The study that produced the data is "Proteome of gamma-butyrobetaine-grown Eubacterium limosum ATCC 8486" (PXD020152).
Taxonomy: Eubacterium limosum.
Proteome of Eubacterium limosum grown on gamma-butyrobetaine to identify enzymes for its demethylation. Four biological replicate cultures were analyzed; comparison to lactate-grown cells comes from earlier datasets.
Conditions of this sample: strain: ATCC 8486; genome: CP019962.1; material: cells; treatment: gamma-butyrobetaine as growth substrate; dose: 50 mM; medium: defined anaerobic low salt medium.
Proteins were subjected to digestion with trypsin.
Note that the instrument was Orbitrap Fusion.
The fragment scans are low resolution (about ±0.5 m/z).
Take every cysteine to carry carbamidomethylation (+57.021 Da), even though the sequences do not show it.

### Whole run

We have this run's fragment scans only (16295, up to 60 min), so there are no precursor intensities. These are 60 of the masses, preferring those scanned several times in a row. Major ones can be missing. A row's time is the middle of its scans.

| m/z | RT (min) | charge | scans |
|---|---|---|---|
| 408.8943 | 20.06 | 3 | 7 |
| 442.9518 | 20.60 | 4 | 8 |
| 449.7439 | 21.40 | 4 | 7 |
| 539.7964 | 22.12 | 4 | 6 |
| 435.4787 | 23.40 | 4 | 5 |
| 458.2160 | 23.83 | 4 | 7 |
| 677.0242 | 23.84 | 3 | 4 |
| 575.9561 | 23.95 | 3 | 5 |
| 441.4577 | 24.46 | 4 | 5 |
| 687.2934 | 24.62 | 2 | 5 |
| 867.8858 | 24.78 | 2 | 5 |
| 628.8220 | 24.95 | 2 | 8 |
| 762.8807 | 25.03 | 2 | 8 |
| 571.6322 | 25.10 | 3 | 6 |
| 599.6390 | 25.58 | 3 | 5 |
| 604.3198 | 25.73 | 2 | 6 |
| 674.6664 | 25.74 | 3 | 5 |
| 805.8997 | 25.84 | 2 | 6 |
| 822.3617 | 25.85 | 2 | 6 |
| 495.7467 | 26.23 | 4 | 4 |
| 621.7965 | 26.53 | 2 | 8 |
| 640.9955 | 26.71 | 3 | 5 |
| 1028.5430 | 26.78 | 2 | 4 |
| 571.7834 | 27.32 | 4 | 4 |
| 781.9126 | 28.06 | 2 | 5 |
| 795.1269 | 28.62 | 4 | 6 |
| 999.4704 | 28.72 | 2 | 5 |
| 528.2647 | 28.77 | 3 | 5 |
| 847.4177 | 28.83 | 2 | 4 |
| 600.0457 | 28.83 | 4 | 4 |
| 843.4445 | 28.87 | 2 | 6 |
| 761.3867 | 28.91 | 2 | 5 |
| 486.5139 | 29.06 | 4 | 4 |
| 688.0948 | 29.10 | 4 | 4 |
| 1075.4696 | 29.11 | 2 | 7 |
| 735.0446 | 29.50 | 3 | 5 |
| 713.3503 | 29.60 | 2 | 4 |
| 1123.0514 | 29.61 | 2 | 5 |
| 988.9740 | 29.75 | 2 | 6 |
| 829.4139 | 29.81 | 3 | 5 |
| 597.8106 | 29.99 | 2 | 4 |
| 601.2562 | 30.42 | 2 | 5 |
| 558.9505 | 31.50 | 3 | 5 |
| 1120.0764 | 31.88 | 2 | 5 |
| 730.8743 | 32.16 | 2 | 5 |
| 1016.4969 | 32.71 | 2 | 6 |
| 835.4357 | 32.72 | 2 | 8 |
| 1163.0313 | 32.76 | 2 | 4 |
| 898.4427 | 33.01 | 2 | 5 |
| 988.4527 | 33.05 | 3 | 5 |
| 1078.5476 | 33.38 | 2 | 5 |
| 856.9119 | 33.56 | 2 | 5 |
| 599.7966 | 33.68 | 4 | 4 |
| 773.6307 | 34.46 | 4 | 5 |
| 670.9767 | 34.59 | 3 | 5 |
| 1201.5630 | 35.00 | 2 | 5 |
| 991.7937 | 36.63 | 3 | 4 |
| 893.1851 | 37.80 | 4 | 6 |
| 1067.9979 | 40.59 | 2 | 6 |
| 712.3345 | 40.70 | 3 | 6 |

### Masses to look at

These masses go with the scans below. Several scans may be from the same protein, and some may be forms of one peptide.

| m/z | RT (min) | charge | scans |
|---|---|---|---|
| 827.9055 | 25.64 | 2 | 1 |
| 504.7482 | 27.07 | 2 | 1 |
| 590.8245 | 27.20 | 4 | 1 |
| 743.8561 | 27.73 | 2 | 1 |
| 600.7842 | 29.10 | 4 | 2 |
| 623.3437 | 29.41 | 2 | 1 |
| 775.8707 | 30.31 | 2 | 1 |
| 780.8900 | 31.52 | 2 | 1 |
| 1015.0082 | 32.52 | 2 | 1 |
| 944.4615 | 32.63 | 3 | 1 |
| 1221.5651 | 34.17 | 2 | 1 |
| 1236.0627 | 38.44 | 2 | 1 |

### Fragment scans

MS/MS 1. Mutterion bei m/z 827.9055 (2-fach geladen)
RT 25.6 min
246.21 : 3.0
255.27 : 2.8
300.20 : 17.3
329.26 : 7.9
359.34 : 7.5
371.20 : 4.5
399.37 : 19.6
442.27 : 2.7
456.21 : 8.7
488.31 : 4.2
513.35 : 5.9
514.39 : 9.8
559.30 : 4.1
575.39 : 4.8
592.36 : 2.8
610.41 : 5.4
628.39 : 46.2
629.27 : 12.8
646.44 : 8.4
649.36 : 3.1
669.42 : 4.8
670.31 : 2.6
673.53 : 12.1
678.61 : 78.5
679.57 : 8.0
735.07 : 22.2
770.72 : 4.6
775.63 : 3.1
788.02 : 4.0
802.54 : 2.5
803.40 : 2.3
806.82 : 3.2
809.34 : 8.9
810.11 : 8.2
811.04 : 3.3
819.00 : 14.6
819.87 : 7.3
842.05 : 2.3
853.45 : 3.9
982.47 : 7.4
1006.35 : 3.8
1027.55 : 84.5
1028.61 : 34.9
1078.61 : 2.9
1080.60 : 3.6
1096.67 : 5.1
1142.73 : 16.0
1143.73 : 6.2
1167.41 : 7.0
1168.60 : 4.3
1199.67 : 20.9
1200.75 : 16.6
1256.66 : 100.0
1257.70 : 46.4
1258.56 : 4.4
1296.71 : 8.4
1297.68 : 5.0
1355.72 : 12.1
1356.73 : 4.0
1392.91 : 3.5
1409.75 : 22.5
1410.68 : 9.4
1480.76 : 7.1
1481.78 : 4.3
Hits:
- DALVGGDPQENAEIAR (99%)
Matched peaks: 246.21 [y2], 300.20 [b3], 359.34 [y3], 399.37 [b4], 456.21 [b5], 488.31 [y4], 513.35 [b6], 514.39 [y9++], 559.30 [y5], 610.41 [b7-H2O], 628.39 [b7], 629.27 [b7 M+1], 673.53 [y6], 678.61 [y13++], 735.07 [y14++], 770.72 [y15++], 802.54 [y7], 819.00 [p-H2O++], 853.45 [b9], 982.47 [b10], 1027.55 [y9], 1028.61 [y9 M+1], 1078.61 [b11-H2O], 1096.67 [b11], 1142.73 [y10], 1143.73 [y10 M+1], 1199.67 [y11], 1200.75 [y11 M+1], 1256.66 [y12], 1257.70 [y12 M+1], 1296.71 [b13], 1297.68 [b13 M+1], 1355.72 [y13], 1356.73 [y13 M+1], 1409.75 [b14], 1410.68 [b14 M+1], 1480.76 [b15], 1481.78 [b15 M+1]

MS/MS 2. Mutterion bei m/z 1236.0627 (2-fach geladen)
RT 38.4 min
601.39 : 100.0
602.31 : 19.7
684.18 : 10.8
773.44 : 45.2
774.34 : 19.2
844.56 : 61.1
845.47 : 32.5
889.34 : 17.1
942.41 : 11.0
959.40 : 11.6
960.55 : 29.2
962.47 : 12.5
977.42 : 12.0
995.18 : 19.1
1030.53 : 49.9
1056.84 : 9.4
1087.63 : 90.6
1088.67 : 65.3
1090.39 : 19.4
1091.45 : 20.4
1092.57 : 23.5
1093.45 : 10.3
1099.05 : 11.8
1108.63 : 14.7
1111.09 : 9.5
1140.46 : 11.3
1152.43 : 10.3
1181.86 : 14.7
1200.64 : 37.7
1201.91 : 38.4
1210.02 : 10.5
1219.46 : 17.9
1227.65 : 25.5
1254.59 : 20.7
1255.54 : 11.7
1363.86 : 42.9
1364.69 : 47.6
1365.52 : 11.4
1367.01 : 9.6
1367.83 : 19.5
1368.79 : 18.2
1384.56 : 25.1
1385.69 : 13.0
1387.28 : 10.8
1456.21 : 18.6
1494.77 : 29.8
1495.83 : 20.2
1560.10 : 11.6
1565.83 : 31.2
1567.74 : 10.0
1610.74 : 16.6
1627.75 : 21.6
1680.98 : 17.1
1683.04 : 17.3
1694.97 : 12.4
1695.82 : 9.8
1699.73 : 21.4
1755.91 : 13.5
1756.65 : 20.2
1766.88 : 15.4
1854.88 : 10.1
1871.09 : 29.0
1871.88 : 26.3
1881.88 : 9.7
Hits:
- QFSIDDAEAMYLGWAGDPEVTR (99%)
Matched peaks: 601.39 [y5], 602.31 [y5 M+1], 773.44 [y7], 774.34 [y7 M+1], 844.56 [y8], 845.47 [y8 M+1], 889.34 [b8-NH3], 959.40 [b9-H2O], 960.55 [b9-NH3], 977.42 [b9], 1030.53 [y9], 1087.63 [y10], 1088.67 [y10 M+1], 1091.45 [b10-NH3], 1108.63 [b10], 1200.64 [y11], 1254.59 [b11-NH3], 1255.54 [b11-NH3 M+1], 1363.86 [y12], 1384.56 [b12], 1385.69 [b12 M+1], 1494.77 [y13], 1495.83 [y13 M+1], 1565.83 [y14], 1610.74 [b14-NH3], 1627.75 [b14], 1694.97 [y15], 1695.82 [y15 M+1], 1755.91 [b16]

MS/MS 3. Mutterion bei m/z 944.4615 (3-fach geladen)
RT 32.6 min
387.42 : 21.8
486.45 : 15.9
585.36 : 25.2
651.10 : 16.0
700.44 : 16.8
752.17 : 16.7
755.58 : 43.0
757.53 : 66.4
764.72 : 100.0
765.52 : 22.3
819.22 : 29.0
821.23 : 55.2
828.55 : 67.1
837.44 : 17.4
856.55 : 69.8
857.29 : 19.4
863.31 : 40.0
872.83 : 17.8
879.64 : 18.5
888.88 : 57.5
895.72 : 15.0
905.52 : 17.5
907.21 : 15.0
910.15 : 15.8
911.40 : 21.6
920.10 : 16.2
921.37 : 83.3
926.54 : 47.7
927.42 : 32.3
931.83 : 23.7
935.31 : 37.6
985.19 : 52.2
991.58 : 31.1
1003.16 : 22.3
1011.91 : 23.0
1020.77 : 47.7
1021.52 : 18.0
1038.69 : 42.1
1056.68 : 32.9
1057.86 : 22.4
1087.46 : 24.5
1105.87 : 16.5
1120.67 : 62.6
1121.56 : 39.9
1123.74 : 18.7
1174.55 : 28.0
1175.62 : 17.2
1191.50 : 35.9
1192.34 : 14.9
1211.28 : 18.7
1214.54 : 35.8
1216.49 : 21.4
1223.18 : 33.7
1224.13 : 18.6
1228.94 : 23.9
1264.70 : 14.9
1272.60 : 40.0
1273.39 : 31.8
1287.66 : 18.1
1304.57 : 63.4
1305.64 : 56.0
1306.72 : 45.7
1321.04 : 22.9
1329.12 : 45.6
Hits:
- VFESEEAAQEAINNDEINAGDVVVIR (99%)
Matched peaks: 387.42 [y3], 486.45 [y4], 585.36 [y5], 700.44 [y6], 757.53 [y7], 764.72 [y14++], 821.23 [y15++], 828.55 [y8], 856.55 [y16++], 863.31 [b8], 888.88 [b16++], 921.37 [y17++], 985.19 [y18++], 991.58 [b9], 1020.77 [y19++], 1120.67 [y21++ or b10], 1174.55 [b11-NH3], 1175.62 [b11-NH3 M+1], 1191.50 [b11], 1192.34 [b11 M+1], 1223.18 [b23++], 1228.94 [y23++], 1272.60 [b24++], 1287.66 [b12-NH3], 1304.57 [b12], 1305.64 [b12 M+1], 1329.12 [b25++]

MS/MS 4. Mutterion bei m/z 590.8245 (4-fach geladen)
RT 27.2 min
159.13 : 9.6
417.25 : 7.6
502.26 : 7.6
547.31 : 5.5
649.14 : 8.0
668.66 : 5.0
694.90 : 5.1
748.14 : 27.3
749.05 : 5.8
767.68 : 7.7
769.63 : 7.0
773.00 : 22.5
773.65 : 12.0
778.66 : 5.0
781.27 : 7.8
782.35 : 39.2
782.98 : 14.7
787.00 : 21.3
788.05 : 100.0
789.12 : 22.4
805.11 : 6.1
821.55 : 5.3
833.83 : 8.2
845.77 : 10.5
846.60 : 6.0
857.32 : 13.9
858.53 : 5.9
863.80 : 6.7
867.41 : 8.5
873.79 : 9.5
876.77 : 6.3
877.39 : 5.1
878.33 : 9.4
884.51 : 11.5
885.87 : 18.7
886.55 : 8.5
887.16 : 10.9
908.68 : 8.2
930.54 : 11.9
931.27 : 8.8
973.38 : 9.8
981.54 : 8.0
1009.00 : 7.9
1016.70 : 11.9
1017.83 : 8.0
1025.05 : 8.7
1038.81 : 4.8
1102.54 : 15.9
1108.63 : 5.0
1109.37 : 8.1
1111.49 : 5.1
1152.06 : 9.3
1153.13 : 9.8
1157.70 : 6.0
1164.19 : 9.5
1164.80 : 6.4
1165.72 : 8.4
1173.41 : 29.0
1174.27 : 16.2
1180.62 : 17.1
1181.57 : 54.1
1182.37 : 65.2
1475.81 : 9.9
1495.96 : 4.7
Hits: no reliable match

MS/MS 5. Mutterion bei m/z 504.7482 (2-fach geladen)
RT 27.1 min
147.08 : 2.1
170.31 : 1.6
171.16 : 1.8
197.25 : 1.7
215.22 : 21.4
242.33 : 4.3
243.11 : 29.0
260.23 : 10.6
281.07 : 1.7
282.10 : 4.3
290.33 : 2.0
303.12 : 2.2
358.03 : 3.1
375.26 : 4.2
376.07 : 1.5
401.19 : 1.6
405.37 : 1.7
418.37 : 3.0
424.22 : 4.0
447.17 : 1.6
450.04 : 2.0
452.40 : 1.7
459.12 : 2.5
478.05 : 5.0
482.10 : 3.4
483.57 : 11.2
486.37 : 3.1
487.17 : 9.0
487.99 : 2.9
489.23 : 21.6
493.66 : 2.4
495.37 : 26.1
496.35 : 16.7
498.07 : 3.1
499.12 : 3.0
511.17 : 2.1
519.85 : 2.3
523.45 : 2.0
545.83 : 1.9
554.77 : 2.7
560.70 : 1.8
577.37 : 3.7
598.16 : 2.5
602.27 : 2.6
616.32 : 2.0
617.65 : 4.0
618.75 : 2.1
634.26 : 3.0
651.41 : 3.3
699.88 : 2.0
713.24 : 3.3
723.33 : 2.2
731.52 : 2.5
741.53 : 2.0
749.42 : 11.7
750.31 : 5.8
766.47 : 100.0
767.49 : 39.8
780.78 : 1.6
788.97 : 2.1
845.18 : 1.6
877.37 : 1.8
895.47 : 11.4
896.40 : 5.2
Hits:
- IEDEFDLK (99%)
Matched peaks: 147.08 [y1], 215.22 [a2], 243.11 [b2], 260.23 [y2], 375.26 [y3], 376.07 [y3 M+1], 487.17 [b4], 487.99 [b4 M+1], 616.32 [b5-H2O], 651.41 [y5], 749.42 [b6], 750.31 [b6 M+1], 766.47 [y6], 767.49 [y6 M+1], 895.47 [y7], 896.40 [y7 M+1]

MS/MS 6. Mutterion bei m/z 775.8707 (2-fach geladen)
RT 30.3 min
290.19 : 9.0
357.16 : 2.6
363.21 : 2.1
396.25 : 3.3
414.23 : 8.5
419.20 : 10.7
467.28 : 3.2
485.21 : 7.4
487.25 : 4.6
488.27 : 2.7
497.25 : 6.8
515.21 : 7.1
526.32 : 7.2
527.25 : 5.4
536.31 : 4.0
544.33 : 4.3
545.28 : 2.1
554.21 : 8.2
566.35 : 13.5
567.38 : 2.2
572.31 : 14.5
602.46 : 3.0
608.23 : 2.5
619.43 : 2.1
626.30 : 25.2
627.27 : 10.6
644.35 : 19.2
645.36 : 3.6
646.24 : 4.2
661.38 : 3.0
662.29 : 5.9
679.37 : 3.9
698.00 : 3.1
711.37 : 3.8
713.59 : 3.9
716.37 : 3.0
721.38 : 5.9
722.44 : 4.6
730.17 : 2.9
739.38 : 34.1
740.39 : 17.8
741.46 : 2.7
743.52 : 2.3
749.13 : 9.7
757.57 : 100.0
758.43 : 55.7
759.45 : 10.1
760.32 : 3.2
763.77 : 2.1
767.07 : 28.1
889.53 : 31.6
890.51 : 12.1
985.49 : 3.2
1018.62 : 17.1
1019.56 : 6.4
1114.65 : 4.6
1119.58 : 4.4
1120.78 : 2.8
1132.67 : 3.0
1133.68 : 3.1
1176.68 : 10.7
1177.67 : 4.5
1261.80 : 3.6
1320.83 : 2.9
Hits:
- ETGSGTEIPLFEDR (99%)
Matched peaks: 290.19 [y2], 357.16 [b4-H2O], 414.23 [b5-H2O], 419.20 [y3], 515.21 [b6-H2O], 566.35 [y4], 567.38 [y4 M+1], 644.35 [b7-H2O], 645.36 [b7-H2O M+1], 661.38 [y5-H2O], 662.29 [b7], 679.37 [y5], 711.37 [y13++], 767.07 [p-H2O++], 889.53 [y7], 890.51 [y7 M+1], 985.49 [b10], 1018.62 [y8], 1019.56 [y8 M+1], 1114.65 [b11-H2O], 1119.58 [y9], 1120.78 [y9 M+1], 1132.67 [b11], 1176.68 [y10], 1177.67 [y10 M+1], 1261.80 [b12], 1320.83 [y12]

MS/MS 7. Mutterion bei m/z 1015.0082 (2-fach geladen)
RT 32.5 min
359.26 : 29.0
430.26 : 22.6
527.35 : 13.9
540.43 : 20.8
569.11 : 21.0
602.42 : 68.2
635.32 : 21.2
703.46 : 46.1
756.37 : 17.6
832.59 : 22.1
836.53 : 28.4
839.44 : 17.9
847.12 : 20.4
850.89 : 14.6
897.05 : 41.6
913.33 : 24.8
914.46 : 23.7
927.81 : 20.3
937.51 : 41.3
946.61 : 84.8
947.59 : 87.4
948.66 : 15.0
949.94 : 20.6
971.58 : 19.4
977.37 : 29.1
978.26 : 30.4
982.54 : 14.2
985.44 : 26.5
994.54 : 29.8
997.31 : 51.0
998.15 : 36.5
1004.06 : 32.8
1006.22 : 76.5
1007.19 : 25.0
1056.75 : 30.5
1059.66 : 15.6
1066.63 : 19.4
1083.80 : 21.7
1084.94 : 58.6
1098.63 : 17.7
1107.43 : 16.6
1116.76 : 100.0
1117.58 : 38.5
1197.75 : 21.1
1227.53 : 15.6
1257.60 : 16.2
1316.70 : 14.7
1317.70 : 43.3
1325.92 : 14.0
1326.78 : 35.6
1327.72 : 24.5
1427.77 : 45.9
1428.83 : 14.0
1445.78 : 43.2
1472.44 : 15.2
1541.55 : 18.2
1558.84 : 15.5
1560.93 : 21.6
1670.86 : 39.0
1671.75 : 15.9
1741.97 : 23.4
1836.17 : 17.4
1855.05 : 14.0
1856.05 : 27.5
Hits:
- EDLIIEAEGLNETN[Deamidated]GAALR (90%)
Matched peaks: 359.26 [y3], 430.26 [y4], 602.42 [y6], 703.46 [y7], 832.59 [y8], 836.53 [y16++], 946.61 [y9], 1006.22 [p-H2O++], 1059.66 [y10], 1098.63 [y11-H2O], 1116.76 [y11], 1117.58 [y11 M+1], 1197.75 [b11], 1316.70 [y13], 1326.78 [b12], 1327.72 [b12 M+1], 1427.77 [b13], 1428.83 [b13 M+1], 1445.78 [y14], 1558.84 [y15], 1670.86 [b16], 1671.75 [b16 M+1], 1741.97 [b17], 1855.05 [b18]

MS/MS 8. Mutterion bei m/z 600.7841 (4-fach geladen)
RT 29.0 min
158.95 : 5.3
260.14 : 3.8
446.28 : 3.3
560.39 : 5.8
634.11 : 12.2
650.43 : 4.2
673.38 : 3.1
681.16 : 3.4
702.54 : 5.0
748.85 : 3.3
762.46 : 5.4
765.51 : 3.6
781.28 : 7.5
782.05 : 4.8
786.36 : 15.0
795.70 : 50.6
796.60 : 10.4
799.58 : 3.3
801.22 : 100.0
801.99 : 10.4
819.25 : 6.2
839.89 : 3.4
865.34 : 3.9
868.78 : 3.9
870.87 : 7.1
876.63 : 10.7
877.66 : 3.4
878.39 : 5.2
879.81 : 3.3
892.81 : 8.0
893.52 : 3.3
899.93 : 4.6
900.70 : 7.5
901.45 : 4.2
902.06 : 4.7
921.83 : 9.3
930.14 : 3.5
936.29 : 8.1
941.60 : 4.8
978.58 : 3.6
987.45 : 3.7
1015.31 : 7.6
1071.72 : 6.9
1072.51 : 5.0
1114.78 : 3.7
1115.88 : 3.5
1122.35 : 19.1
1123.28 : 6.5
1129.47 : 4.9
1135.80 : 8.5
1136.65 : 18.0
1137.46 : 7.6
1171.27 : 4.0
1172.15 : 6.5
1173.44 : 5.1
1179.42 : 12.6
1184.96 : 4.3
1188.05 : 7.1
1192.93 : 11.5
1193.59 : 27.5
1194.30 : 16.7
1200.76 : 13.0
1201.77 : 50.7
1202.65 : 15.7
Hits: not identified

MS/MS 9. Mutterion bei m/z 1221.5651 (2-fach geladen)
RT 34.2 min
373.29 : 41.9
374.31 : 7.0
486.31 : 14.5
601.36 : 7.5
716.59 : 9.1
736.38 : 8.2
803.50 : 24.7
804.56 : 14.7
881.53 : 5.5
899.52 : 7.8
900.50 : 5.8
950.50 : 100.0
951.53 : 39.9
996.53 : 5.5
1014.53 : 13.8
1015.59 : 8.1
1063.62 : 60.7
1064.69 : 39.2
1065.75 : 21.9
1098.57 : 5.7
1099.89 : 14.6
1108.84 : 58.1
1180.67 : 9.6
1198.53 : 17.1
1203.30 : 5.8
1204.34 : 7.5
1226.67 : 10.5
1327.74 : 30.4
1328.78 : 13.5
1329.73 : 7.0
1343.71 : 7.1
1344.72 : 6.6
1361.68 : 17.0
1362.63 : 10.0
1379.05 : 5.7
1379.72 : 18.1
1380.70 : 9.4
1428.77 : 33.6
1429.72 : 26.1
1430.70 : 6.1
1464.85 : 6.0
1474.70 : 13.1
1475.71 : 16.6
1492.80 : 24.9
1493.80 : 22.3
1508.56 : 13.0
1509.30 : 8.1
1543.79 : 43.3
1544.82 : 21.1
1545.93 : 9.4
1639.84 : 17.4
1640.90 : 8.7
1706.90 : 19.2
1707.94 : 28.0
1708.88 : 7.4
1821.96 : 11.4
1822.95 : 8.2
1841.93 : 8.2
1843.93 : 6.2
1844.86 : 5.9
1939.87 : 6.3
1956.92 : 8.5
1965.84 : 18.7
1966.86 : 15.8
Hits:
- ILSYGSDYDTTYIFSDDIPEK (99%)
Matched peaks: 373.29 [y3], 374.31 [y3 M+1], 486.31 [y4], 601.36 [y5], 716.59 [y6], 736.38 [b7], 803.50 [y7], 804.56 [y7 M+1], 881.53 [b8-H2O], 899.52 [b8], 900.50 [b8 M+1], 950.50 [y8], 951.53 [y8 M+1], 996.53 [b9-H2O], 1014.53 [b9], 1015.59 [b9 M+1], 1063.62 [y9], 1064.69 [y9 M+1], 1098.57 [b10-NH3], 1108.84 [y19++], 1198.53 [b11-H2O], 1226.67 [y10], 1327.74 [y11], 1328.78 [y11 M+1], 1361.68 [b12-H2O], 1362.63 [b12-H2O M+1], 1379.72 [b12], 1380.70 [b12 M+1], 1428.77 [y12], 1429.72 [y12 M+1], 1464.85 [a13], 1474.70 [b13-H2O], 1492.80 [b13], 1493.80 [b13 M+1], 1543.79 [y13], 1544.82 [y13 M+1], 1639.84 [b14], 1640.90 [b14 M+1], 1706.90 [y14], 1821.96 [y15], 1822.95 [y15 M+1], 1841.93 [b16], 1939.87 [b17-NH3], 1956.92 [b17], 1965.84 [y17], 1966.86 [y17 M+1]

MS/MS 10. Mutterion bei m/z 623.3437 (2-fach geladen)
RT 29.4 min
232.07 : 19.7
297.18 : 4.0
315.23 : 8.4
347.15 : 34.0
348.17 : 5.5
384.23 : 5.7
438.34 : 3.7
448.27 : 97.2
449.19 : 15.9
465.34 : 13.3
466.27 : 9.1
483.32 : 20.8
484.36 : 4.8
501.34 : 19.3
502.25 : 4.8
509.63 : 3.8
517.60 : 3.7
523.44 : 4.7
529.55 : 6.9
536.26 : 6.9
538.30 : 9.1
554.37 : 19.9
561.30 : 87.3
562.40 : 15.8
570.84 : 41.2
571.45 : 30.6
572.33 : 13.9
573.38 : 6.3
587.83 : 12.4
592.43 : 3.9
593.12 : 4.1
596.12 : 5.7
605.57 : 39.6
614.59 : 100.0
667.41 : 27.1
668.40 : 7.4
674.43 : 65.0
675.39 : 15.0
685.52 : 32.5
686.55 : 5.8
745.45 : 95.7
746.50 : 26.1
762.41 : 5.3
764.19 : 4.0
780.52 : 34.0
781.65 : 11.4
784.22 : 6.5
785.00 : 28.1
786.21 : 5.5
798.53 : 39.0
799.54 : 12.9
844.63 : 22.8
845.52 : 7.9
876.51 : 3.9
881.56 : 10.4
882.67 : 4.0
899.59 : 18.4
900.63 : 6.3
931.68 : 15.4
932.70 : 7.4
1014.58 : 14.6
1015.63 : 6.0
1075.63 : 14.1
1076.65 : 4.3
Hits:
- GLGSSVALITDGR (99%)
Matched peaks: 232.07 [y2], 297.18 [b4-H2O], 315.23 [b4], 347.15 [y3], 384.23 [b5-H2O], 448.27 [y4], 449.19 [y4 M+1], 483.32 [b6-H2O], 484.36 [b6-H2O M+1], 501.34 [b6], 502.25 [b6 M+1], 538.30 [y11++], 554.37 [b7-H2O], 561.30 [y5], 562.40 [y5 M+1], 614.59 [p-H2O++], 667.41 [b8-H2O], 668.40 [b8-H2O M+1], 674.43 [y6], 675.39 [y6 M+1], 685.52 [b8], 686.55 [b8 M+1], 745.45 [y7], 746.50 [y7 M+1], 780.52 [b9-H2O], 781.65 [b9-H2O M+1], 798.53 [b9], 799.54 [b9 M+1], 844.63 [y8], 845.52 [y8 M+1], 881.56 [b10-H2O], 882.67 [b10-H2O M+1], 899.59 [b10], 900.63 [b10 M+1], 931.68 [y9], 932.70 [y9 M+1], 1014.58 [b11], 1015.63 [b11 M+1], 1075.63 [y11], 1076.65 [y11 M+1]

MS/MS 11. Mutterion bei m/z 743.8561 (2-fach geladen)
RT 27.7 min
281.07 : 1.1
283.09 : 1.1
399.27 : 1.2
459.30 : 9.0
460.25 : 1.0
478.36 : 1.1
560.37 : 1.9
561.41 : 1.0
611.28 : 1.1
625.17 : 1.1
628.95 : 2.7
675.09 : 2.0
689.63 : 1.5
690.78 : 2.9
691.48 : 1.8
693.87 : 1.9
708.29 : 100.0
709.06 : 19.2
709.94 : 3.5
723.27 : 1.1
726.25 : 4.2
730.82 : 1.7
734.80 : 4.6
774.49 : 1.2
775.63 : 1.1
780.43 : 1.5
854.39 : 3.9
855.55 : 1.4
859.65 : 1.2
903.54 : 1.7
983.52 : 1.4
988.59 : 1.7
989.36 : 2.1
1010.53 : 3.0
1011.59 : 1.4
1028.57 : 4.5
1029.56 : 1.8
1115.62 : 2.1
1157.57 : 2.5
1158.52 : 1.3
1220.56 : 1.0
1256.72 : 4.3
Hits:
- TEVSSEFFTSPQK (99%)
Matched peaks: 459.30 [y4], 460.25 [y4 M+1], 560.37 [y5], 628.95 [y11++], 734.80 [p-H2O++], 780.43 [b7], 854.39 [y7], 855.55 [y7 M+1], 1010.53 [b9-H2O], 1011.59 [b9-H2O M+1], 1028.57 [b9], 1029.56 [b9 M+1], 1115.62 [b10], 1157.57 [y10], 1158.52 [y10 M+1], 1256.72 [y11]

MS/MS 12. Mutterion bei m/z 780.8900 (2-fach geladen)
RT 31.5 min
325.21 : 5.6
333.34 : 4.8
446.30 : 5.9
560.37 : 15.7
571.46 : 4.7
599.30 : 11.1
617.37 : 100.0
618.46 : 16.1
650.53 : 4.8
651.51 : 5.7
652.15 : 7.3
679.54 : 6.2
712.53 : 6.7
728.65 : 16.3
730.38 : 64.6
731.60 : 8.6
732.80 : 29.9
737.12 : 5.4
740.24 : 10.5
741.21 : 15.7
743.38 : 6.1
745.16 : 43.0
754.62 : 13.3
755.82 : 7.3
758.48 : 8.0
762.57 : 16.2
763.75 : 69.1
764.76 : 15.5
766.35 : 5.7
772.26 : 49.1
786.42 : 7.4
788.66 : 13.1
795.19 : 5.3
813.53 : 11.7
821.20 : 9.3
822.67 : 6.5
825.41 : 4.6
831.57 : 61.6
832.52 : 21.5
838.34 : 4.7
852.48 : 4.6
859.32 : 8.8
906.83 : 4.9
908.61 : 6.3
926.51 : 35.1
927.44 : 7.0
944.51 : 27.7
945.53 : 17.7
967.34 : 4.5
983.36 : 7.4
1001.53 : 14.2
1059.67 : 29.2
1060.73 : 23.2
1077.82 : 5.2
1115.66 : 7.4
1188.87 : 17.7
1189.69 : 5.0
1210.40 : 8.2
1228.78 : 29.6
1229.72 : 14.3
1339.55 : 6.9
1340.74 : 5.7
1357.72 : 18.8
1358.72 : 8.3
Hits:
- SGDLEDLTLGNIEGK (99%)
Matched peaks: 333.34 [y3], 446.30 [y4], 560.37 [y5], 599.30 [b6-H2O], 617.37 [y6], 618.46 [y6 M+1], 651.51 [y12++], 728.65 [y14-H2O++], 730.38 [y7 or b7], 772.26 [p-H2O++], 813.53 [y8-H2O], 831.57 [y8], 832.52 [y8 M+1], 926.51 [b9-H2O], 927.44 [b9-H2O M+1], 944.51 [b9 or y9], 1001.53 [b10], 1059.67 [y10], 1060.73 [y10 M+1], 1115.66 [b11], 1188.87 [y11], 1189.69 [y11 M+1], 1228.78 [b12], 1229.72 [b12 M+1], 1357.72 [b13], 1358.72 [b13 M+1]

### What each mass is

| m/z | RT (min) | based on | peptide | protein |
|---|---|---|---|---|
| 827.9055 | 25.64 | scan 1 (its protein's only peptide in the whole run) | DALVGGDPQENAEIAR | trpD (rests on one peptide) |
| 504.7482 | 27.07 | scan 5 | IEDEFDLK | CopG family transcriptional regulator (A0AAC9QV74) |
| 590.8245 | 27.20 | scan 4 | unlabelled | - |
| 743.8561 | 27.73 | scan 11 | TEVSSEFFTSPQK | Phage portal protein (A0AAC9QQW0) |
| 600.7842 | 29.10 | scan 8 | unlabelled | - |
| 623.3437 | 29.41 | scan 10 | GLGSSVALITDGR | ilvD |
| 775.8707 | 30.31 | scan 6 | ETGSGTEIPLFEDR | Metal-dependent hydrolase (A0A6N3CUK4) |
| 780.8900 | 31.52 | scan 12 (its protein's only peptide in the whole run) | SGDLEDLTLGNIEGK | ATP-binding protein (A0AAC9QUC8) (rests on one peptide) |
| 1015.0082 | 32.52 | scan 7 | EDLIIEAEGLNETN[Deamidated]GAALR | Phage portal protein (A0AAC9QQW0) |
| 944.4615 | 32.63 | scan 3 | VFESEEAAQEAINNDEINAGDVVVIR | ilvD |
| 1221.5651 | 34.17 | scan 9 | ILSYGSDYDTTYIFSDDIPEK | Metal-dependent hydrolase (A0A6N3CUK4) |
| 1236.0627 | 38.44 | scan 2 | QFSIDDAEAMYLGWAGDPEVTR | N-acetyltransferase (A0AAC9QVI6) |

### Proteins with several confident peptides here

- Scans 3 and 10: 2 peptides of Dihydroxy-acid dehydratase (ilvD, A0ABT5USW9). These scans cover residues 405-430 and 454-466 of its 552 residues.
- Scans 6 and 9: 2 peptides of Metal-dependent hydrolase (ELLFYP34_02852, A0A6N3CUK4). These scans cover residues 55-75 and 211-224 of its 231 residues.
- Scans 7 and 11: 2 peptides of Phage portal protein (B2M23_00030, A0AAC9QQW0). These scans cover residues 253-265 and 353-371 of its 475 residues.